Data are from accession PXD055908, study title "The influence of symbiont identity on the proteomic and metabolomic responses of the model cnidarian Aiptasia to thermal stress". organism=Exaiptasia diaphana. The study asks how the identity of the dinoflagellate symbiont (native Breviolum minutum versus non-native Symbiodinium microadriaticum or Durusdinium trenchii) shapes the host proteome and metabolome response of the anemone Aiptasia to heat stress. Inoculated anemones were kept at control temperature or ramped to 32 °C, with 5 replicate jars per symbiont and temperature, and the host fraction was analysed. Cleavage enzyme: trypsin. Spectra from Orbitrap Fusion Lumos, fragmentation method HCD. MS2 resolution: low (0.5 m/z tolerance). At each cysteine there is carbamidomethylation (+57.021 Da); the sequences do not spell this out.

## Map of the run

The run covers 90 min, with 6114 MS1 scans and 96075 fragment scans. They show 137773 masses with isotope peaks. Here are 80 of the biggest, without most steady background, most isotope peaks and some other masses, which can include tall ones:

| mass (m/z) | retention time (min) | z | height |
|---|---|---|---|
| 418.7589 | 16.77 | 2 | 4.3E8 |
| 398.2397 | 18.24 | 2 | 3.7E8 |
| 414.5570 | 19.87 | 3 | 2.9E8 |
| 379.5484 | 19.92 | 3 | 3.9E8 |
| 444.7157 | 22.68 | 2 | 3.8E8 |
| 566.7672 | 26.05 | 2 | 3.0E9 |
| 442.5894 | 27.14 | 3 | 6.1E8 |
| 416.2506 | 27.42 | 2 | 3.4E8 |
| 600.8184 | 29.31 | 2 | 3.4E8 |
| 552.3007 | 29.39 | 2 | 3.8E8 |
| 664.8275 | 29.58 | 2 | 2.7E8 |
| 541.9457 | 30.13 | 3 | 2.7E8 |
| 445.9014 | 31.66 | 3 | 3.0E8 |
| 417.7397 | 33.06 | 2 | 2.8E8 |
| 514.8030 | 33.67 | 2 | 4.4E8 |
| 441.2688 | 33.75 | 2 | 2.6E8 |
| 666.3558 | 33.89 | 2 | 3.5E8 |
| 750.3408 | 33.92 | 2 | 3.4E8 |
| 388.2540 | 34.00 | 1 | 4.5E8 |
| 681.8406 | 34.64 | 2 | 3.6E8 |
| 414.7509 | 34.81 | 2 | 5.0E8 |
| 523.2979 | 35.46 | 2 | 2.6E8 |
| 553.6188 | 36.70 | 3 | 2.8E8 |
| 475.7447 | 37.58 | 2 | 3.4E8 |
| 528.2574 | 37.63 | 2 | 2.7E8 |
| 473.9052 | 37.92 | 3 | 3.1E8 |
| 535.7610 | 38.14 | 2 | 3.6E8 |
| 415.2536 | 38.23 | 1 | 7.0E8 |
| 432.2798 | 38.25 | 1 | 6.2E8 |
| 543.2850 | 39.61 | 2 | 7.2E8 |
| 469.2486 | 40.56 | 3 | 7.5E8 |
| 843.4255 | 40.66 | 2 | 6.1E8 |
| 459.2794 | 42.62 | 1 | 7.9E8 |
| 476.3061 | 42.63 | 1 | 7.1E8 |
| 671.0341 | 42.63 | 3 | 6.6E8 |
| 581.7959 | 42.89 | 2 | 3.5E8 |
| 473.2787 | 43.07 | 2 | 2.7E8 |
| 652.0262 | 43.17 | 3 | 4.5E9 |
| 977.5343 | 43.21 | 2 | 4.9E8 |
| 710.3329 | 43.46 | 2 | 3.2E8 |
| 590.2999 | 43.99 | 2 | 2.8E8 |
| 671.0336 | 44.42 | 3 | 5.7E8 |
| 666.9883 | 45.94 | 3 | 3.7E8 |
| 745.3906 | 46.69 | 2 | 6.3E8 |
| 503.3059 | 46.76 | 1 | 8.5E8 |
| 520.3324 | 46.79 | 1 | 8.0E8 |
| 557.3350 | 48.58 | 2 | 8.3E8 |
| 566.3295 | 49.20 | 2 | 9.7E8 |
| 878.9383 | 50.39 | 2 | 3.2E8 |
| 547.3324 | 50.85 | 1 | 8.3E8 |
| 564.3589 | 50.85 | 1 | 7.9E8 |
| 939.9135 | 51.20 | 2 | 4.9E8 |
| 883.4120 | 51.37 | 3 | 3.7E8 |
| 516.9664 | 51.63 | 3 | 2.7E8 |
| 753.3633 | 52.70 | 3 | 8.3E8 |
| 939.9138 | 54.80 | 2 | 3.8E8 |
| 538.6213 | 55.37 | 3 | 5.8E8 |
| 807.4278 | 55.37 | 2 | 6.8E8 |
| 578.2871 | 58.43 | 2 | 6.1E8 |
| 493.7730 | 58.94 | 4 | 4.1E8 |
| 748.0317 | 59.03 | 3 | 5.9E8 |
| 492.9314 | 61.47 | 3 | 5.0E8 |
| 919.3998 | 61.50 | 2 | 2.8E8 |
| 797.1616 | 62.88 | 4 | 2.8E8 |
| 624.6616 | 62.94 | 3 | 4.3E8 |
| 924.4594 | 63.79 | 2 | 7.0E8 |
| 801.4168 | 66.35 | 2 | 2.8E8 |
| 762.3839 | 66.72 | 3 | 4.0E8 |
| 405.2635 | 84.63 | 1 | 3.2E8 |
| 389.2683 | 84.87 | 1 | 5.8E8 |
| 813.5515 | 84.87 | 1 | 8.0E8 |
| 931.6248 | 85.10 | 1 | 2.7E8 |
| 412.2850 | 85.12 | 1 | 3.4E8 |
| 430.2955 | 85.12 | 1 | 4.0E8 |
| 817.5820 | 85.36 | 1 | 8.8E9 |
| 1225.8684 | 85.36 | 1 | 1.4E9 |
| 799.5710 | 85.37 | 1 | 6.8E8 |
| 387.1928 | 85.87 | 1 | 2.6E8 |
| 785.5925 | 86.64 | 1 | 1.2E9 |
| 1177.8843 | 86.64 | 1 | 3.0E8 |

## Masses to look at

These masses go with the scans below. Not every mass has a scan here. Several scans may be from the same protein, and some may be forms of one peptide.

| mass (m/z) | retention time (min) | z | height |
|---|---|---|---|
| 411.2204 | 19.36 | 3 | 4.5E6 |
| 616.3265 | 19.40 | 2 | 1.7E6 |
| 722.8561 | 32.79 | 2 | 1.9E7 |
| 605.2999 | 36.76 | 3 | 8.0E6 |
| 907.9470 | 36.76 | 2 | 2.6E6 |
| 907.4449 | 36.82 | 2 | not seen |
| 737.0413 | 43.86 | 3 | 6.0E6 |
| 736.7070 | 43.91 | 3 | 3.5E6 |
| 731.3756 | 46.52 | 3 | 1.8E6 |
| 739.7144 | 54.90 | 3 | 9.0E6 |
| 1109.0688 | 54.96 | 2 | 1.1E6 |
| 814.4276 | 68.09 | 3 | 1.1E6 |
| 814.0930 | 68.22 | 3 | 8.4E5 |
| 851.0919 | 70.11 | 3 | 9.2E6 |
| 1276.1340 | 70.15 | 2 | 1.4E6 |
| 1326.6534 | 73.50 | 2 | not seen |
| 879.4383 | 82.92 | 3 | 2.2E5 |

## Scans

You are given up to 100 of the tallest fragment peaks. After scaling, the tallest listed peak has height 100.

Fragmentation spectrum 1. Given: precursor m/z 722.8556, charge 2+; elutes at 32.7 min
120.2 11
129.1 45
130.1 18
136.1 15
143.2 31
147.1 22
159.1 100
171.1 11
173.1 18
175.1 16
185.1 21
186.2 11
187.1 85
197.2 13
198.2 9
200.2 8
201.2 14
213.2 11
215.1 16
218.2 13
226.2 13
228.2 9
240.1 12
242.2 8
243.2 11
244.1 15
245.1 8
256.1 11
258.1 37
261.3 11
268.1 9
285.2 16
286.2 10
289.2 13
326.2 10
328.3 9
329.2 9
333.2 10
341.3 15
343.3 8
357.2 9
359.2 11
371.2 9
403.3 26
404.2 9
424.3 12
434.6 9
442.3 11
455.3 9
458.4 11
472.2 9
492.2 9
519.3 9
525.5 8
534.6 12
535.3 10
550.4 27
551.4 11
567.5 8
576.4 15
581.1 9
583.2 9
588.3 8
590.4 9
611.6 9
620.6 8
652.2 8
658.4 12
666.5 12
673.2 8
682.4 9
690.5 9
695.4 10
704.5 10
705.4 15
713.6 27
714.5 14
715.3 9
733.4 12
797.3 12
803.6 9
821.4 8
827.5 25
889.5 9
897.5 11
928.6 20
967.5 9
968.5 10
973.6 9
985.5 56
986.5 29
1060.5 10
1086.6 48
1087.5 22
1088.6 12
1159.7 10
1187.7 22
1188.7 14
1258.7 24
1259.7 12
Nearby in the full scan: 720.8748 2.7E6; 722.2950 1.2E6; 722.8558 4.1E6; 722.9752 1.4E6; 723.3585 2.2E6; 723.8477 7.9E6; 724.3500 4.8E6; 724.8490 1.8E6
First choice: SVATTGTNYFNAAK [0.99]
Ion assignments: y1 at 147.1; y2 at 218.2; y3 at 289.2; y4 at 403.3; y5 at 550.4; y6 at 713.6; y7 at 827.5; y8 at 928.6; y9 at 985.5; y10 at 1086.6; y11 at 1187.7; y12 at 1258.7; b2 at 187.1; b3 at 258.1; b4 at 359.2; y1-H2O at 129.1; y2-H2O at 200.2; y2-NH3 at 201.2; y6-H2O at 695.4; y9-H2O at 967.5; y9-NH3 at 968.5; b3-H2O at 240.1; b4-H2O at 341.3; b5-H2O at 442.3; a2 at 159.1; immonium F at 120.2; immonium Y at 136.1; y4+i at 404.2; y5+i at 551.4; y6+i at 714.5; y9+i at 986.5; y10+i at 1087.5; y11+i at 1188.7; y12+i at 1259.7

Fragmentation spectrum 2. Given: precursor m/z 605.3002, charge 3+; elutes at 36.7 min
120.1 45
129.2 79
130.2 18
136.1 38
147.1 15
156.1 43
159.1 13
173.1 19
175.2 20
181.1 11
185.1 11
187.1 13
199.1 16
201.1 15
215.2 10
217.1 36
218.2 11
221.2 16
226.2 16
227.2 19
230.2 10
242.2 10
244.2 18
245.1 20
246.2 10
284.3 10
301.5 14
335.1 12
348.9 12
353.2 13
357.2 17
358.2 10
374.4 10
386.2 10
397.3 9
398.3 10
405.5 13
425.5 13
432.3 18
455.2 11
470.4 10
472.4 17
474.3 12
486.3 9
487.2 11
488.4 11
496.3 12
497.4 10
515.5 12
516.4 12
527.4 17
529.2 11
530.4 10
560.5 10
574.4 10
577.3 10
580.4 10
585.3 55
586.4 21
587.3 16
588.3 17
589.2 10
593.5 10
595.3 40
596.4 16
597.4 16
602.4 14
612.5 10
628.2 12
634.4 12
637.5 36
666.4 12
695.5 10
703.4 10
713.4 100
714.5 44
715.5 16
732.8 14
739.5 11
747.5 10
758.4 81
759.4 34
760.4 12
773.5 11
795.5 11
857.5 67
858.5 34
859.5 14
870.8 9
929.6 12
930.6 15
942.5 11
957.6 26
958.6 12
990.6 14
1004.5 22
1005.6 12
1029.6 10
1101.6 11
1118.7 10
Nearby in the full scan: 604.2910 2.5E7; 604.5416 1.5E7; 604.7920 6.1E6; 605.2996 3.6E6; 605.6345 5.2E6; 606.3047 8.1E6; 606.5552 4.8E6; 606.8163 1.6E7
First choice: IREADQPFVYYQER [0.99]
Ion assignments: y1 at 175.2; y3 at 432.3; y4 at 595.3; y5 at 758.4; y6 at 857.5; y7 at 1004.5; y8 at 1101.6; b5 at 585.3; b6 at 713.4; b6^2 at 357.2; b8 at 957.6; y4-H2O at 577.3; a2 at 242.2; b4 or b8-H2O^2 at 470.4; immonium F at 120.1; immonium Y at 136.1; b5+i at 586.4; y4+i at 596.4; b6+i at 714.5; y5+i at 759.4; y6+i at 858.5; b8+i at 958.6; y7+i at 1005.6

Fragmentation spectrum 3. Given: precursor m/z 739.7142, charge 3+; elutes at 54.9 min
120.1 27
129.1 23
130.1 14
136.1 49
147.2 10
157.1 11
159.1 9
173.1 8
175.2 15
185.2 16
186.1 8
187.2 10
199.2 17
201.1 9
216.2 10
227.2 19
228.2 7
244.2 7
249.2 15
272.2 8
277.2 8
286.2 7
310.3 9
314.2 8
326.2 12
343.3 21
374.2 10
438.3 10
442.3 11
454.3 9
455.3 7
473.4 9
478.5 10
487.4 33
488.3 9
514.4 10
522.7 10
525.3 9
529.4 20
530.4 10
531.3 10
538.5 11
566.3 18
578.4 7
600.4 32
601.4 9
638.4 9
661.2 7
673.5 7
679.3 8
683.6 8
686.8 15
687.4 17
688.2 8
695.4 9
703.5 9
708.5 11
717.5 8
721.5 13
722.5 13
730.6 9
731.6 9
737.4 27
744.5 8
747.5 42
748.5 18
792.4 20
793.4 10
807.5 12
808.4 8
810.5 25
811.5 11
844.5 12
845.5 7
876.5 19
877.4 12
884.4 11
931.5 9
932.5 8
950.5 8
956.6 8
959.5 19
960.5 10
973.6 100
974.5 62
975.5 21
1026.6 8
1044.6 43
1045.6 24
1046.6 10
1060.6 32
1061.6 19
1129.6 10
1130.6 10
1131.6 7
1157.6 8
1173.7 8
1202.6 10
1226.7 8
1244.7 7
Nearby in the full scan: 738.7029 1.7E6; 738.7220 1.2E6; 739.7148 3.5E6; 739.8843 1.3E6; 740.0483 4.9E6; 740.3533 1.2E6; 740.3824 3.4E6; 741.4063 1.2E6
First choice: NSVHSLTAYALSPEFASVPAR [0.99]
Ion assignments: y1 at 175.2; y3 at 343.3; y4 at 442.3; y5 at 529.4; y6 at 600.4; y7 at 747.5; y8 at 876.5; y10 at 1060.6; y11 at 1173.7; b4 at 438.3; b5 at 525.3; b6 at 638.4; b8 at 810.5; b10 at 1044.6; b11 at 1157.6; y3-NH3 at 326.2; y11-H2O^2 at 578.4; b10-H2O at 1026.6; b9^2 or y9^2 at 487.4; y9-NH3 or b9-NH3 at 956.6; y9 or b9 at 973.6; immonium F at 120.1; immonium Y at 136.1; y5+i at 530.4; y6+i at 601.4; y7+i at 748.5; b8+i at 811.5; y8+i at 877.4; b10+i at 1045.6; y10+i at 1061.6

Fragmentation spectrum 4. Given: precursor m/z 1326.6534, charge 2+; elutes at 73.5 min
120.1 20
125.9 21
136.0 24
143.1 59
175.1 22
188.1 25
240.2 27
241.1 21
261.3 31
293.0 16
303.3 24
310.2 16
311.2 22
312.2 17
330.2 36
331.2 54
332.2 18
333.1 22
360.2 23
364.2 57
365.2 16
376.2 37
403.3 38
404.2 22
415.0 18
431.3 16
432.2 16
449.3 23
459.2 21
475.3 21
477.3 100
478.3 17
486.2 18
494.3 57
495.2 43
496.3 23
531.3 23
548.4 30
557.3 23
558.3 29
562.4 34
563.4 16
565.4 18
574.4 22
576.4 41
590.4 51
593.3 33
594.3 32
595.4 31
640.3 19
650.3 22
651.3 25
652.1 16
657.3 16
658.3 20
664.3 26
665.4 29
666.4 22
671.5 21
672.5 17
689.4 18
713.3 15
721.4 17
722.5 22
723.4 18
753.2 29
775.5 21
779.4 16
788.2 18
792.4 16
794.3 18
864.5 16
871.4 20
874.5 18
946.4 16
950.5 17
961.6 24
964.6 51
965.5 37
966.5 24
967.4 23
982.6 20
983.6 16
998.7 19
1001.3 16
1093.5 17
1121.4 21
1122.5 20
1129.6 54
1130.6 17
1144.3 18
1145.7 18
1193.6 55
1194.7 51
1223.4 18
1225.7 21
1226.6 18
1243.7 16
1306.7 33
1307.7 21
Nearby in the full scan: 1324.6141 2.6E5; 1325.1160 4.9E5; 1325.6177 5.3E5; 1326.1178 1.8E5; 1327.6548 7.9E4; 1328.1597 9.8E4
First choice: LTDFLVPLCDATIGTASLM[+15.9949]NNVDR [0.90]
Ion assignments: y1 at 175.1; y8 at 964.6; y11 at 1193.6; y12 at 1306.7; y18^2 at 982.6; b3 at 330.2; b4 at 477.3; b5 at 590.4; b6 at 689.4; b4-H2O at 459.2; b6-H2O at 671.5; a4 at 449.3; a5 at 562.4; immonium F at 120.1; b4+i at 478.3; y8+i at 965.5; y11+i at 1194.7; y12+i at 1307.7

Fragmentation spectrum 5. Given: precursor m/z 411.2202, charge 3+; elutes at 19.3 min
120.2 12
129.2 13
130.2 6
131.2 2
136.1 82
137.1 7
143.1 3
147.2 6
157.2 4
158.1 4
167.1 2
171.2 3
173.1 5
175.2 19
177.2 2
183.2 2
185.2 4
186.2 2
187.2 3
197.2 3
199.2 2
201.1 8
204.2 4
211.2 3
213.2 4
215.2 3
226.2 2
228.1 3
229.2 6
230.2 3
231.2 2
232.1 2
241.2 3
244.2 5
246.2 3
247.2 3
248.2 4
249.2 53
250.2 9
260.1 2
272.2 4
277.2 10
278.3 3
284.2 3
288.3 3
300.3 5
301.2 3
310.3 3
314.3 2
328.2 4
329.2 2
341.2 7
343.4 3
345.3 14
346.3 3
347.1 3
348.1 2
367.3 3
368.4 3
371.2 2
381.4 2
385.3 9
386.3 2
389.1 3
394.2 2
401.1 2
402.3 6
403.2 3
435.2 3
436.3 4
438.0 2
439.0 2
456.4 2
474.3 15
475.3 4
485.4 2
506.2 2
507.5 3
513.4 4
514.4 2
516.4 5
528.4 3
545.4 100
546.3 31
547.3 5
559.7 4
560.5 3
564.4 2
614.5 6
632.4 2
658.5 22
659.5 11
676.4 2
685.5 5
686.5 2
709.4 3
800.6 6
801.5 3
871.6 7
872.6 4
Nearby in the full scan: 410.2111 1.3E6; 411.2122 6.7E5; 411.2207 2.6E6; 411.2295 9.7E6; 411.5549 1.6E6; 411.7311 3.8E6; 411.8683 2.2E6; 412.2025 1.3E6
First choice: LSCADATKPLR [0.99]
Ion assignments: y1 at 175.2; y2 at 288.3; y3 at 385.3; y4 at 513.4; y5 at 614.5; y6 at 685.5; y7 at 800.6; y8 at 871.6; b2 at 201.1; a2 at 173.1; y3+i at 386.3; y6+i at 686.5; y7+i at 801.5; y8+i at 872.6

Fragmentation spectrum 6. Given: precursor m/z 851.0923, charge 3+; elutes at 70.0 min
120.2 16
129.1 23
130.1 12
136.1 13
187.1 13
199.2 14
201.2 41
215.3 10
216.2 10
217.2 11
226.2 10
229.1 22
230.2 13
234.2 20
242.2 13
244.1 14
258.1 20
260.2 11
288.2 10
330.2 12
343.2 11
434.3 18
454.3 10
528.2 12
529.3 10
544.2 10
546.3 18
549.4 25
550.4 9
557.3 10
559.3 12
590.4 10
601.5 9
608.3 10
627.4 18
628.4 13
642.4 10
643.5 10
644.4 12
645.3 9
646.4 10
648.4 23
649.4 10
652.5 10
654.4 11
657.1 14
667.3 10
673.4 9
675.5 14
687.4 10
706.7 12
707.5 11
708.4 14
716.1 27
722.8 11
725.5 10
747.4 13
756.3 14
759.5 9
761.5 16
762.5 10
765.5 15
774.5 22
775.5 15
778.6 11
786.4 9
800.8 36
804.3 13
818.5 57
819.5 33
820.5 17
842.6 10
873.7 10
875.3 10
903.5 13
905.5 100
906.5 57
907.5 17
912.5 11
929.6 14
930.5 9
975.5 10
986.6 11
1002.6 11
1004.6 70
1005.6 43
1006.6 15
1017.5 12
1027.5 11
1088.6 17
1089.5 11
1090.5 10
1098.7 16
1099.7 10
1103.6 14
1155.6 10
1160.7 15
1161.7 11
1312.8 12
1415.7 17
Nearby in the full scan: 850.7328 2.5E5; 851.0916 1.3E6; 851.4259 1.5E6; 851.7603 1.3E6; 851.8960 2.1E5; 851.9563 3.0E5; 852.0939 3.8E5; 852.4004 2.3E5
First choice: DLTDTVEKDASESGVVSGLVDSISK [0.99]
Ion assignments: y2 at 234.2; y4 at 434.3; y5 at 549.4; y6 at 648.4; y7 at 761.5; y8 at 818.5; y9 at 905.5; y10 at 1004.6; y11 at 1103.6; y12 at 1160.7; b2 at 229.1; b3 at 330.2; b5 at 546.3; b9 at 1017.5; b10 at 1088.6; y1-H2O at 129.1; y2-H2O at 216.2; y2-NH3 at 217.2; y10-H2O at 986.6; b6-H2O at 627.4; b15-H2O^2 at 765.5; a2 at 201.2; b15^2 or b7 at 774.5; y5+i at 550.4; y6+i at 649.4; y7+i at 762.5; y8+i at 819.5; y9+i at 906.5; y10+i at 1005.6; b10+i at 1089.5; y12+i at 1161.7

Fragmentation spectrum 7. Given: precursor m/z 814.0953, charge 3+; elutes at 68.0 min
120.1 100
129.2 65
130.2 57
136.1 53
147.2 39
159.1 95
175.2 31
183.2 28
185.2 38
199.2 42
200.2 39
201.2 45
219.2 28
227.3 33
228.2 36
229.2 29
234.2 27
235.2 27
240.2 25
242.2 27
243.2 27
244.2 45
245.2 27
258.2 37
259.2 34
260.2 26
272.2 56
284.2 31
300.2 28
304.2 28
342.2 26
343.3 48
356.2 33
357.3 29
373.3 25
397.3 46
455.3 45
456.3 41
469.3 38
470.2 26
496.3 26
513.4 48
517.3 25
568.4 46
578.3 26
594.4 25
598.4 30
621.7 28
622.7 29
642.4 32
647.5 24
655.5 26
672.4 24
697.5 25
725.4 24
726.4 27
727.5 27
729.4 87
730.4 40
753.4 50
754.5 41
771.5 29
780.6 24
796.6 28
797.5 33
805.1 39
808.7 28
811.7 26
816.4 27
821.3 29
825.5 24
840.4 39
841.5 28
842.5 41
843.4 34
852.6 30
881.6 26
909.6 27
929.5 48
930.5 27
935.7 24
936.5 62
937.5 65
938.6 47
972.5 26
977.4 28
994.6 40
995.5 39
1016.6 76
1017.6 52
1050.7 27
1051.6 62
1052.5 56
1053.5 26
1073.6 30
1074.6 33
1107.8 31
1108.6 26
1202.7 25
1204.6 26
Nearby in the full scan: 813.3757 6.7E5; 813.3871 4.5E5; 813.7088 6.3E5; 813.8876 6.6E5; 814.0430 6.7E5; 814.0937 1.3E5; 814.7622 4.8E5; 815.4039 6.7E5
First choice: INQVINDLDQASLSSISEGLAPR [0.99]
Ion assignments: y1 at 175.2; y2 at 272.2; y3 at 343.3; y4 at 456.3; y5 at 513.4; y6 at 642.4; y7 at 729.4; y8 at 842.5; y9 at 929.5; y10 at 1016.6; b2 at 228.2; b3 at 356.2; b4 at 455.3; b5 at 568.4; b7 at 797.5; y5-NH3 at 496.3; y8-NH3 at 825.5; b12-H2O^2 at 647.5; y7+i at 730.4; y9+i at 930.5; y10+i at 1017.6

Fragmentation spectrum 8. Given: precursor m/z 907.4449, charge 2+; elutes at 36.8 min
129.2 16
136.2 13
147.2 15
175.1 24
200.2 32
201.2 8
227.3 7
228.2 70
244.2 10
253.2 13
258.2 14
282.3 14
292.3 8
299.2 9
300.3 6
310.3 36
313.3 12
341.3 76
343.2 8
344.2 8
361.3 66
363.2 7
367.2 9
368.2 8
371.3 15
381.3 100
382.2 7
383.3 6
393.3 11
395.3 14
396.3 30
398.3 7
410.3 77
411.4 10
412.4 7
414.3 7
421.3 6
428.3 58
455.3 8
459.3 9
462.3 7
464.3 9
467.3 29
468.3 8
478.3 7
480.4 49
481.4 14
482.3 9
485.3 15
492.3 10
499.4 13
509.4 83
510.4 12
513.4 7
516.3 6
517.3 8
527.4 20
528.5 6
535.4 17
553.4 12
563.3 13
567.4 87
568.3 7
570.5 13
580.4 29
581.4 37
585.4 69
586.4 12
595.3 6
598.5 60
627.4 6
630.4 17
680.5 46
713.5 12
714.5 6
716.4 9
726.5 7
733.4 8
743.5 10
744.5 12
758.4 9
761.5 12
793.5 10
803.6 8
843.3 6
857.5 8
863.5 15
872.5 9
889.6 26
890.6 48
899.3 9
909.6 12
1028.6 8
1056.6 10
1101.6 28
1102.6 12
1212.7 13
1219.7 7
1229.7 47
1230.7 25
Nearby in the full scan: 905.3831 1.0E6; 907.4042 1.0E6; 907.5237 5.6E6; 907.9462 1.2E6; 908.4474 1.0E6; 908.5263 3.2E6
Same neutral mass as scan 2, at another charge and at about the same time. The peaks in common include that scan's b5, b6, y1, y4, y5, y6 and y8.
First choice: IREADQPFVYYQER [0.90]
Ion assignments: y1 at 175.1; y4 at 595.3; y5 at 758.4; y6 at 857.5; y8 at 1101.6; y9 at 1229.7; b5 at 585.4; b6 at 713.5; b9 at 1056.6; b10 at 1219.7; y3-H2O at 414.3; y9-NH3 at 1212.7; b2-NH3 at 253.2; b3-H2O at 381.3; b5-H2O at 567.4; a3 at 371.3; a9 at 1028.6; immonium Y at 136.2; b5+i at 586.4; b6+i at 714.5; y8+i at 1102.6; y9+i at 1230.7

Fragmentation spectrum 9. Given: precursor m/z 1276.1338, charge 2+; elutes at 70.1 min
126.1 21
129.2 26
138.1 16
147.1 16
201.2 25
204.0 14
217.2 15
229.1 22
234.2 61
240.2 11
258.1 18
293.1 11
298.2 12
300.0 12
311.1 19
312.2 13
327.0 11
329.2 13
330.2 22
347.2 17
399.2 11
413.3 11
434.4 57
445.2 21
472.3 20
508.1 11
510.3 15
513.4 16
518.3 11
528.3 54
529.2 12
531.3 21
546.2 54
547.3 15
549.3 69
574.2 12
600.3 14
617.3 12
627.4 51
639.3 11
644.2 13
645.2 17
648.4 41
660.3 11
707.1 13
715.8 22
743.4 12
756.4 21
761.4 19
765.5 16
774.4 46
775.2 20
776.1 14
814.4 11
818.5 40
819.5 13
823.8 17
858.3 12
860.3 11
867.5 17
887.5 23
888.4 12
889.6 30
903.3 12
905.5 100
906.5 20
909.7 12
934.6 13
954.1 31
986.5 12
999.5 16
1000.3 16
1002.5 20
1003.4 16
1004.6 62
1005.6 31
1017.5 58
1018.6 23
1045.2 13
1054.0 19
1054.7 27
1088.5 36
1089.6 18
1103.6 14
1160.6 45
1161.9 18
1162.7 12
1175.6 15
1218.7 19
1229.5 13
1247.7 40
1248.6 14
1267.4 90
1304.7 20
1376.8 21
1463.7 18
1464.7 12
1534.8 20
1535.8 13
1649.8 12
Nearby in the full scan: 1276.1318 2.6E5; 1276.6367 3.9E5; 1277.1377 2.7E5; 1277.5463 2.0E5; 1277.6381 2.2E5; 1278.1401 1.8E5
Same neutral mass as scan 6, at another charge and at about the same time. Recurring here: scan 6's y5, y6, y7, y8, y9, y10, y11 and y12.
First choice: DLTDTVEKDASESGVVSGLVDSISK [0.99]
Ion assignments: y1 at 147.1; y2 at 234.2; y3 at 347.2; y4 at 434.4; y5 at 549.3; y6 at 648.4; y7 at 761.4; y8 at 818.5; y9 at 905.5; y10 at 1004.6; y11 at 1103.6; y12 at 1160.6; y13 at 1247.7; y14 at 1376.8; y15 at 1463.7; y16 at 1534.8; y17 at 1649.8; y18^2 at 889.6; y19^2 at 954.1; y24^2 at 1218.7; b2 at 229.1; b3 at 330.2; b4 at 445.2; b5 at 546.2; b6 at 645.2; b7 at 774.4; b9 at 1017.5; b10 at 1088.5; b11 at 1175.6; b12 at 1304.7; y1-H2O at 129.2; y2-NH3 at 217.2; y3-H2O at 329.2; y5-H2O at 531.3; y7-H2O at 743.4; y9-H2O at 887.5; y10-H2O at 986.5; b5-H2O at 528.3; b6-H2O at 627.4; b7-H2O at 756.4; b9-H2O at 999.5; a2 at 201.2; a5 at 518.3; a6 at 617.3; parent-H2O^2 at 1267.4; b5-H2O+i at 529.2; b5+i at 547.3; y8+i at 819.5; y9-H2O+i at 888.4; y9+i at 906.5; y10+i at 1005.6; b9+i at 1018.6; b10+i at 1089.6; y13+i at 1248.6; y15+i at 1464.7; y16+i at 1535.8

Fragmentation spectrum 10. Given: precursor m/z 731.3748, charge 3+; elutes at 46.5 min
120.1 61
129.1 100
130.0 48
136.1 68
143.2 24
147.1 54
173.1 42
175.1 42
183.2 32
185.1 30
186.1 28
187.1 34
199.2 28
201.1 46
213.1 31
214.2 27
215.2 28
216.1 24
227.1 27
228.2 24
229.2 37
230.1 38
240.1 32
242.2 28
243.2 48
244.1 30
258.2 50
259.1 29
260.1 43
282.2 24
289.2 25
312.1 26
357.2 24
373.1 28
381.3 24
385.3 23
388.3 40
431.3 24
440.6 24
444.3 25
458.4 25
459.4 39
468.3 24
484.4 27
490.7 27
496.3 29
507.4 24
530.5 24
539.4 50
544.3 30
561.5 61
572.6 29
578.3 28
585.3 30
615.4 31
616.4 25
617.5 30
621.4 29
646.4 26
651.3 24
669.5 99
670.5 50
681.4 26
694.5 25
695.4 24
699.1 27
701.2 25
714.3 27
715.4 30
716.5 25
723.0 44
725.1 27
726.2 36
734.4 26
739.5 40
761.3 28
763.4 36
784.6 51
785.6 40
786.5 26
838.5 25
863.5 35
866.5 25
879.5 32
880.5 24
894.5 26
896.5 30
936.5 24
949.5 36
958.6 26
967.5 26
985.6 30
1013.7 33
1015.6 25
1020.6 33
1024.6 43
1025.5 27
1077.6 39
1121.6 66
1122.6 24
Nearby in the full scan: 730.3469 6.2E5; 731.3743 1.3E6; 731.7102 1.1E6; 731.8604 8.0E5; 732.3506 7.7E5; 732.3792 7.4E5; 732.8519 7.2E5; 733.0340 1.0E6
First choice: MQQNLHQISDNVDPLAVAAK [0.99]
Ion assignments: y1 at 147.1; y3 at 289.2; y5 at 459.4; y6 at 572.6; y7 at 669.5; y8 at 784.6; y18^2 at 967.5; b2 at 260.1; b5 at 615.4; y1-H2O at 129.1; y9-NH3 at 866.5; b2-H2O at 242.2; b6-H2O at 734.4; y4 or b3 at 388.3; y7+i at 670.5

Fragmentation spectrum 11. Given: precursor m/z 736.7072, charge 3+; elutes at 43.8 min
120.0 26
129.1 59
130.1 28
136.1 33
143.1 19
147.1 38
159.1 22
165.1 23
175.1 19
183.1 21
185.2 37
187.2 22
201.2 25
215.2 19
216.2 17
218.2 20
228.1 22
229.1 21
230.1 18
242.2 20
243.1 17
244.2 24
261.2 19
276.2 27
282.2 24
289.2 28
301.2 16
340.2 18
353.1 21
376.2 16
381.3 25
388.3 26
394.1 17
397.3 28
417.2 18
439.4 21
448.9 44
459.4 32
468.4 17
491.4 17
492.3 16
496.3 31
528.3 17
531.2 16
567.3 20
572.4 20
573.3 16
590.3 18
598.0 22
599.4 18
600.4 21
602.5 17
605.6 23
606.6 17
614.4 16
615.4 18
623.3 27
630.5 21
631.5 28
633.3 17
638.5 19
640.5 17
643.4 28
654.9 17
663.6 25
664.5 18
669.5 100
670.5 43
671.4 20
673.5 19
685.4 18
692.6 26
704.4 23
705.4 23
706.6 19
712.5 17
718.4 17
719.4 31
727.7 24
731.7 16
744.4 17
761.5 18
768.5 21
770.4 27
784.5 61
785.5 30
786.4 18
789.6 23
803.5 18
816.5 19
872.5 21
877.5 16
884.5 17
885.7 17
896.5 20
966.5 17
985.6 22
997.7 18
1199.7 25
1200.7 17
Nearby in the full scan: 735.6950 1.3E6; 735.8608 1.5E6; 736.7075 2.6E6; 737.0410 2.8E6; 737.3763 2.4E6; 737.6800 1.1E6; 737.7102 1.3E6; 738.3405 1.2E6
Against scan 10, this peptide measures about 16.00 Da heavier. Recurring here: scan 10's y1, y3, y5, y6, y7 and y8. Moved by the same mass: that scan's b2 to 276.2.
First choice: M[+15.9949]QQNLHQISDNVDPLAVAAK [0.99]
Ion assignments: y1 at 147.1; y2 at 218.2; y3 at 289.2; y4 at 388.3; y5 at 459.4; y6 at 572.4; y7 at 669.5; y8 at 784.5; y10 at 997.7; y12 at 1199.7; y12^2 at 600.4; y15^2 at 789.6; b2 at 276.2; b6 at 768.5; b7 at 896.5; b7^2 at 448.9; b11^2 at 663.6; b13^2 at 770.4; y1-H2O at 129.1; y2-NH3 at 201.2; a3 at 376.2; y7+i at 670.5; y8+i at 785.5; y12+i at 1200.7

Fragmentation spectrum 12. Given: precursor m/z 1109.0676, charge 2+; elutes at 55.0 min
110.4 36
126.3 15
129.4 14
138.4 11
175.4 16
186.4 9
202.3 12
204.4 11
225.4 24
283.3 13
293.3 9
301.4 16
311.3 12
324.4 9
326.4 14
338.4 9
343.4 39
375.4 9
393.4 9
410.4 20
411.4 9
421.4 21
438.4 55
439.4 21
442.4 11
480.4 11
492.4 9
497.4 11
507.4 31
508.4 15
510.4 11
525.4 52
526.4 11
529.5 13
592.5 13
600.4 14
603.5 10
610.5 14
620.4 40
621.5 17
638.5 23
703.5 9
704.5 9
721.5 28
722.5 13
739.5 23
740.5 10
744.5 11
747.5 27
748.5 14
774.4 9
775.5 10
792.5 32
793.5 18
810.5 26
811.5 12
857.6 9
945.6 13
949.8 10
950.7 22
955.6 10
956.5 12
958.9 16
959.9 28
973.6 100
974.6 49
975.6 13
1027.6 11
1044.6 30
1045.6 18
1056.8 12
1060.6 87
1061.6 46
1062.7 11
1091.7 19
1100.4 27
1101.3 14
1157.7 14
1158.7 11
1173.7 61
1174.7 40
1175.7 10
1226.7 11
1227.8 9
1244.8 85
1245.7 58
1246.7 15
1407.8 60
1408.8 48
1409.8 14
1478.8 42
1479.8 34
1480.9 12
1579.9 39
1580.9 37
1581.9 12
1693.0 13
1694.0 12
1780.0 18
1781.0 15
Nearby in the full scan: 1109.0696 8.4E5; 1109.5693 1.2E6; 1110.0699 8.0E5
The same neutral mass as scan 3, in a different charge state and at about the same time. Recurring here: that scan's y1, y3, y4, y5, y6, y7, y10 and y11.
First choice: NSVHSLTAYALSPEFASVPAR [0.99]
Ion assignments: y1 at 175.4; y3 at 343.4; y4 at 442.4; y5 at 529.5; y6 at 600.4; y7 at 747.5; y10 at 1060.6; y11 at 1173.7; y12 at 1244.8; y13 at 1407.8; y13^2 at 704.5; y14 at 1478.8; y15 at 1579.9; y16 at 1693.0; y17 at 1780.0; b2 at 202.3; b3 at 301.4; b4 at 438.4; b5 at 525.4; b6 at 638.5; b7 at 739.5; b8 at 810.5; b10 at 1044.6; b11 at 1157.7; b3-H2O at 283.3; b4-NH3 at 421.4; b5-H2O at 507.4; b6-H2O at 620.4; b7-H2O at 721.5; b8-H2O at 792.5; b9-NH3 at 956.5; b10-NH3 at 1027.6; a4 at 410.4; a5 at 497.4; a6 at 610.5; a9 at 945.6; b9-H2O or y9-H2O at 955.6; y9 or b9 at 973.6; b12-H2O or y12-H2O at 1226.7; parent-H2O^2 at 1100.4; immonium H at 110.4; b4+i at 439.4; b5+i at 526.4; b7+i at 740.5; y7+i at 748.5; b8+i at 811.5; b10+i at 1045.6; y10+i at 1061.6; b11+i at 1158.7; y11+i at 1174.7; y12+i at 1245.7; y13+i at 1408.8; y14+i at 1479.8; y15+i at 1580.9; y16+i at 1694.0; y17+i at 1781.0

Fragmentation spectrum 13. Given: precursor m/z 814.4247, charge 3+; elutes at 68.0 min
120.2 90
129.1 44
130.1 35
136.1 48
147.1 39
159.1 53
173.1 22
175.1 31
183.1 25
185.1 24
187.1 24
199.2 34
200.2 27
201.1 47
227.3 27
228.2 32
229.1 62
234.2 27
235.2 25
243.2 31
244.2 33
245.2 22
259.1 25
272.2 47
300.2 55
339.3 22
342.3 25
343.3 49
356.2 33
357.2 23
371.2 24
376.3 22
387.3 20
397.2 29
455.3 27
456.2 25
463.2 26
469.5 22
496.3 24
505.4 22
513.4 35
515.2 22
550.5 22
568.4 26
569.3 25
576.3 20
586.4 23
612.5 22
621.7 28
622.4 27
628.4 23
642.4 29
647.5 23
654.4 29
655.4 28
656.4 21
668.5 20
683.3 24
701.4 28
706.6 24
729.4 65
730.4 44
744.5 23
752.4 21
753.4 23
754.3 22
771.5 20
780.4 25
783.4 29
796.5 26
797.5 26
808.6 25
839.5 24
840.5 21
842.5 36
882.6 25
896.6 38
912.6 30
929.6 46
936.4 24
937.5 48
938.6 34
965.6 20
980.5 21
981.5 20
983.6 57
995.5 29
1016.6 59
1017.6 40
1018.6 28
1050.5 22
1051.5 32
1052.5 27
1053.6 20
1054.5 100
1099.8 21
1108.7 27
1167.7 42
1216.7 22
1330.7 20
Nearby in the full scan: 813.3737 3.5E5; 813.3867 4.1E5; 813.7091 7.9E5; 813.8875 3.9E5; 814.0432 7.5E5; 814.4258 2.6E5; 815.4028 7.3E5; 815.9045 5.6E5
First choice: INQVINDLDQASLSSISEGLAPR isolated at M+1 [0.80]; INQVIN[+0.9840]DLDQASLSSISEGLAPR [0.10]; INQVINDLDQ[+0.9840]ASLSSISEGLAPR [0.05]
A deamidated peptide is hard to tell from a heavier isotope of the unmodified one.
Ion assignments for the first candidate: y1 at 175.1; y2 at 272.2; y3 at 343.3; y5 at 513.4; y6 at 642.4; y7 at 729.4; y8 at 842.5; y9 at 929.6; y10 at 1016.6; y12 at 1216.7; b2 at 228.2; b3 at 356.2; b4 at 455.3; b5 at 568.4; y5-NH3 at 496.3; b3-NH3 at 339.3; b7-NH3 at 780.4; b12-H2O^2 at 647.5; a8 at 882.6; y10+i at 1017.6

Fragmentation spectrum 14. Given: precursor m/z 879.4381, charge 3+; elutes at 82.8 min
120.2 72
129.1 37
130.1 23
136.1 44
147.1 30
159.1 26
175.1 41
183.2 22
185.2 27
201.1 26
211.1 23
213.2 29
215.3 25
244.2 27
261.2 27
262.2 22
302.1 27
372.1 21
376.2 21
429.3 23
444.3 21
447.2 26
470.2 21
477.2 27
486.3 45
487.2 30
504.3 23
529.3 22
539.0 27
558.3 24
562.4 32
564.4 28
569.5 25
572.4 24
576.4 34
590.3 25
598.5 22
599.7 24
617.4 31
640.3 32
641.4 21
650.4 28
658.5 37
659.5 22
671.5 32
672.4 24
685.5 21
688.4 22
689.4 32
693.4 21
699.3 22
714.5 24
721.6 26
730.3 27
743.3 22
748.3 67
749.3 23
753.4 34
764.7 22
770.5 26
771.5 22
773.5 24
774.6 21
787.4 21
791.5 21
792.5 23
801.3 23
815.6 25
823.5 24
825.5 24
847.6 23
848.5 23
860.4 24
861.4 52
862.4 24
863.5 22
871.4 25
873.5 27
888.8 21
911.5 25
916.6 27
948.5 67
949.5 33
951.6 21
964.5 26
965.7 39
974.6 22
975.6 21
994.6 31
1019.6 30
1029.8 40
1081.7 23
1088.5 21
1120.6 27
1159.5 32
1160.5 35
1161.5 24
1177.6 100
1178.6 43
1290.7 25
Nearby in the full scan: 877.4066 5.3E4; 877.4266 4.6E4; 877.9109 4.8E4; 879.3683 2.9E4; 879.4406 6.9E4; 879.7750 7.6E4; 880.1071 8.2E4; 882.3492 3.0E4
Compared with scan 4, the neutral mass is about 16.00 Da lighter. Recurring here: scan 4's b4, b5, b6 and y1. Shifted by that mass, divided by the ion's charge: scan 4's y8 to 948.5, y11 to 1177.6, y12 to 1290.7, y18^2 to 974.6.
First choice: LTDFLVPLCDATIGTASLMNNVDR [0.99]
Ion assignments: y1 at 175.1; y5 at 617.4; y6 at 748.3; y7 at 861.4; y8 at 948.5; y9 at 1019.6; y10 at 1120.6; y11 at 1177.6; y12 at 1290.7; y18^2 at 974.6; b4 at 477.2; b5 at 590.3; b6 at 689.4; y4-NH3 at 486.3; b13-H2O^2 at 721.6; y6-H2O or b13^2 at 730.3; parent-H2O^3 at 873.5; immonium F at 120.2; y6+i at 749.3; y7+i at 862.4; y8+i at 949.5; y11+i at 1178.6

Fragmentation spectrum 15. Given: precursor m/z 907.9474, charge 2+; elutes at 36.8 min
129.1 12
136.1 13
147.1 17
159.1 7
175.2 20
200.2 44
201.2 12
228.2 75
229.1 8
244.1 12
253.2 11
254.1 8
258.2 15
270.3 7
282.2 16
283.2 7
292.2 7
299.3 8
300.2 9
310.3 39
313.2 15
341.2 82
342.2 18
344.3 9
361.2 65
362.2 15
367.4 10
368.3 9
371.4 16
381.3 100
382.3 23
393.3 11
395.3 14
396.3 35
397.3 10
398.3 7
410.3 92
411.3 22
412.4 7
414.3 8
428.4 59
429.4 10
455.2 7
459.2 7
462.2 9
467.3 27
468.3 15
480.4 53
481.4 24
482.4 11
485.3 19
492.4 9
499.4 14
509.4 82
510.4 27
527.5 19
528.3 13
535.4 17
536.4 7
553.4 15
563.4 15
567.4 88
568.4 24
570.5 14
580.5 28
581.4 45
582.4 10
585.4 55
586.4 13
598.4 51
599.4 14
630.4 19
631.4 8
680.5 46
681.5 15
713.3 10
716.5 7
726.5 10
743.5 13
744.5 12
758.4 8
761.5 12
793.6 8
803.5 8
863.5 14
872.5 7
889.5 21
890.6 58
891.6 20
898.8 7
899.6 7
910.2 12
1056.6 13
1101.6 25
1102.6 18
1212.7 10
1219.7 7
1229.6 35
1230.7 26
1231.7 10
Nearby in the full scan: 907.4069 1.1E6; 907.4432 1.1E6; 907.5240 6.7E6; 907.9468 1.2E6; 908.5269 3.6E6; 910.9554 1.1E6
First choice: IREADQPFVYYQER isolated at M+1 [0.55]
Ion assignments: y1 at 175.2; y5 at 758.4; y8 at 1101.6; y9 at 1229.6; b2 at 270.3; b5 at 585.4; b6 at 713.3; b9 at 1056.6; b10 at 1219.7; y3-H2O at 414.3; b2-NH3 at 253.2; b3-H2O at 381.3; b5-H2O at 567.4; b7-NH3 at 793.6; a3 at 371.4; parent-H2O^2 at 898.8; immonium Y at 136.1; b5+i at 586.4; y8+i at 1102.6; y9+i at 1230.7

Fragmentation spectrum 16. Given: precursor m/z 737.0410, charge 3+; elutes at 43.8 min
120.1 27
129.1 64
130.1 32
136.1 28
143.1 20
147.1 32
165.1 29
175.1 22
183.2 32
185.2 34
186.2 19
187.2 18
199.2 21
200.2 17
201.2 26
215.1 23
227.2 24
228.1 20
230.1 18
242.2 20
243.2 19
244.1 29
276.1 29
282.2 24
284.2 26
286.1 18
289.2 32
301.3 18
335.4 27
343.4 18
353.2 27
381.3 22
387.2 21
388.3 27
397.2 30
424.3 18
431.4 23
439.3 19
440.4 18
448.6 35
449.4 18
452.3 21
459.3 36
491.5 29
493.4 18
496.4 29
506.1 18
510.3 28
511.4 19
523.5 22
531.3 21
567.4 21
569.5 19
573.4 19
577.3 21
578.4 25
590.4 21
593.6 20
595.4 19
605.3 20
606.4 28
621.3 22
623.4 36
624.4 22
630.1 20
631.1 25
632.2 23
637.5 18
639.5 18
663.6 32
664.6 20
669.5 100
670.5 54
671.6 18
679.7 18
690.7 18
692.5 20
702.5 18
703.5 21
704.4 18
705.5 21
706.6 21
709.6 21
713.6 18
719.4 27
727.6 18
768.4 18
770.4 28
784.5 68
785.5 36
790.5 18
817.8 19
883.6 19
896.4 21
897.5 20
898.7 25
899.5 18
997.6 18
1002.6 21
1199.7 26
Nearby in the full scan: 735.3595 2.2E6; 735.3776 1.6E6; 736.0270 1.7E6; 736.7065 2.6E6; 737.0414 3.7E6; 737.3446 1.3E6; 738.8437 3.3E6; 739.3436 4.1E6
First choice: M[+15.9949]QQNLHQISDNVDPLAVAAK isolated at M+1 [0.99]
Ion assignments: y1 at 147.1; y3 at 289.2; y4 at 388.3; y5 at 459.3; y7 at 669.5; y7^2 at 335.4; y8 at 784.5; y9 at 883.6; y10 at 997.6; y12 at 1199.7; b2 at 276.1; b6 at 768.4; b7 at 896.4; b7^2 at 448.6; b10^2 at 606.4; b11^2 at 663.6; b13^2 at 770.4; y1-H2O at 129.1; y2-NH3 at 201.2; a1 at 120.1; y7+i at 670.5; y8+i at 785.5

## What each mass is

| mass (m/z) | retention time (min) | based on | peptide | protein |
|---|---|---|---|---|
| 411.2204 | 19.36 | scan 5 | LSCADATKPLR | Talin (A0A913YQ65) |
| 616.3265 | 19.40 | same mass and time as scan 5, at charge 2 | LSCADATKPLR | Talin (A0A913YQ65) |
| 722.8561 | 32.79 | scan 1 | SVATTGTNYFNAAK | Talin (A0A913YQ65) |
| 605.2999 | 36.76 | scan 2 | IREADQPFVYYQER | Talin (A0A913YQ65) |
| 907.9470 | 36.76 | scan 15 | IREADQPFVYYQER isolated at M+1 (uncertain) | Talin (A0A913YQ65), if the peptide is right |
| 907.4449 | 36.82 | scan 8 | IREADQPFVYYQER | Talin (A0A913YQ65) |
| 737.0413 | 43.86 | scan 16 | M[+15.9949]QQNLHQISDNVDPLAVAAK isolated at M+1 | Talin (A0A913YQ65) |
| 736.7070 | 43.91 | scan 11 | M[+15.9949]QQNLHQISDNVDPLAVAAK | Talin (A0A913YQ65) |
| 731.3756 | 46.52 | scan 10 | MQQNLHQISDNVDPLAVAAK | Talin (A0A913YQ65) |
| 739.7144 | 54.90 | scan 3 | NSVHSLTAYALSPEFASVPAR | Talin (A0A913YQ65) |
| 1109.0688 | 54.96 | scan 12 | NSVHSLTAYALSPEFASVPAR | Talin (A0A913YQ65) |
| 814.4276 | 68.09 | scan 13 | INQVINDLDQASLSSISEGLAPR isolated at M+1 (uncertain) | Talin (A0A913YQ65) |
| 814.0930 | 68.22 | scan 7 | INQVINDLDQASLSSISEGLAPR | Talin (A0A913YQ65) |
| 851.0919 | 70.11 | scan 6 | DLTDTVEKDASESGVVSGLVDSISK | Talin (A0A913YQ65) |
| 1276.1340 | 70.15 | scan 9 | DLTDTVEKDASESGVVSGLVDSISK | Talin (A0A913YQ65) |
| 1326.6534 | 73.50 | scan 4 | LTDFLVPLCDATIGTASLM[+15.9949]NNVDR | Talin (A0A913YQ65) |
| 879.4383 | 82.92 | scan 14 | LTDFLVPLCDATIGTASLMNNVDR | Talin (A0A913YQ65) |

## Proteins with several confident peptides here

- Scans 1, 2, 3, 4, 5, 6, 7, 8, 9, 10, 11, 12, 13, 14 and 16: 8 peptides of Talin (A0A913YQ65). These scans cover residues 1578-1609, 1627-1640, 1690-1712, 1724-1743, 1756-1779, 1830-1854 and 1870-1883 of its 2512 residues. Scan 15 may belong here too.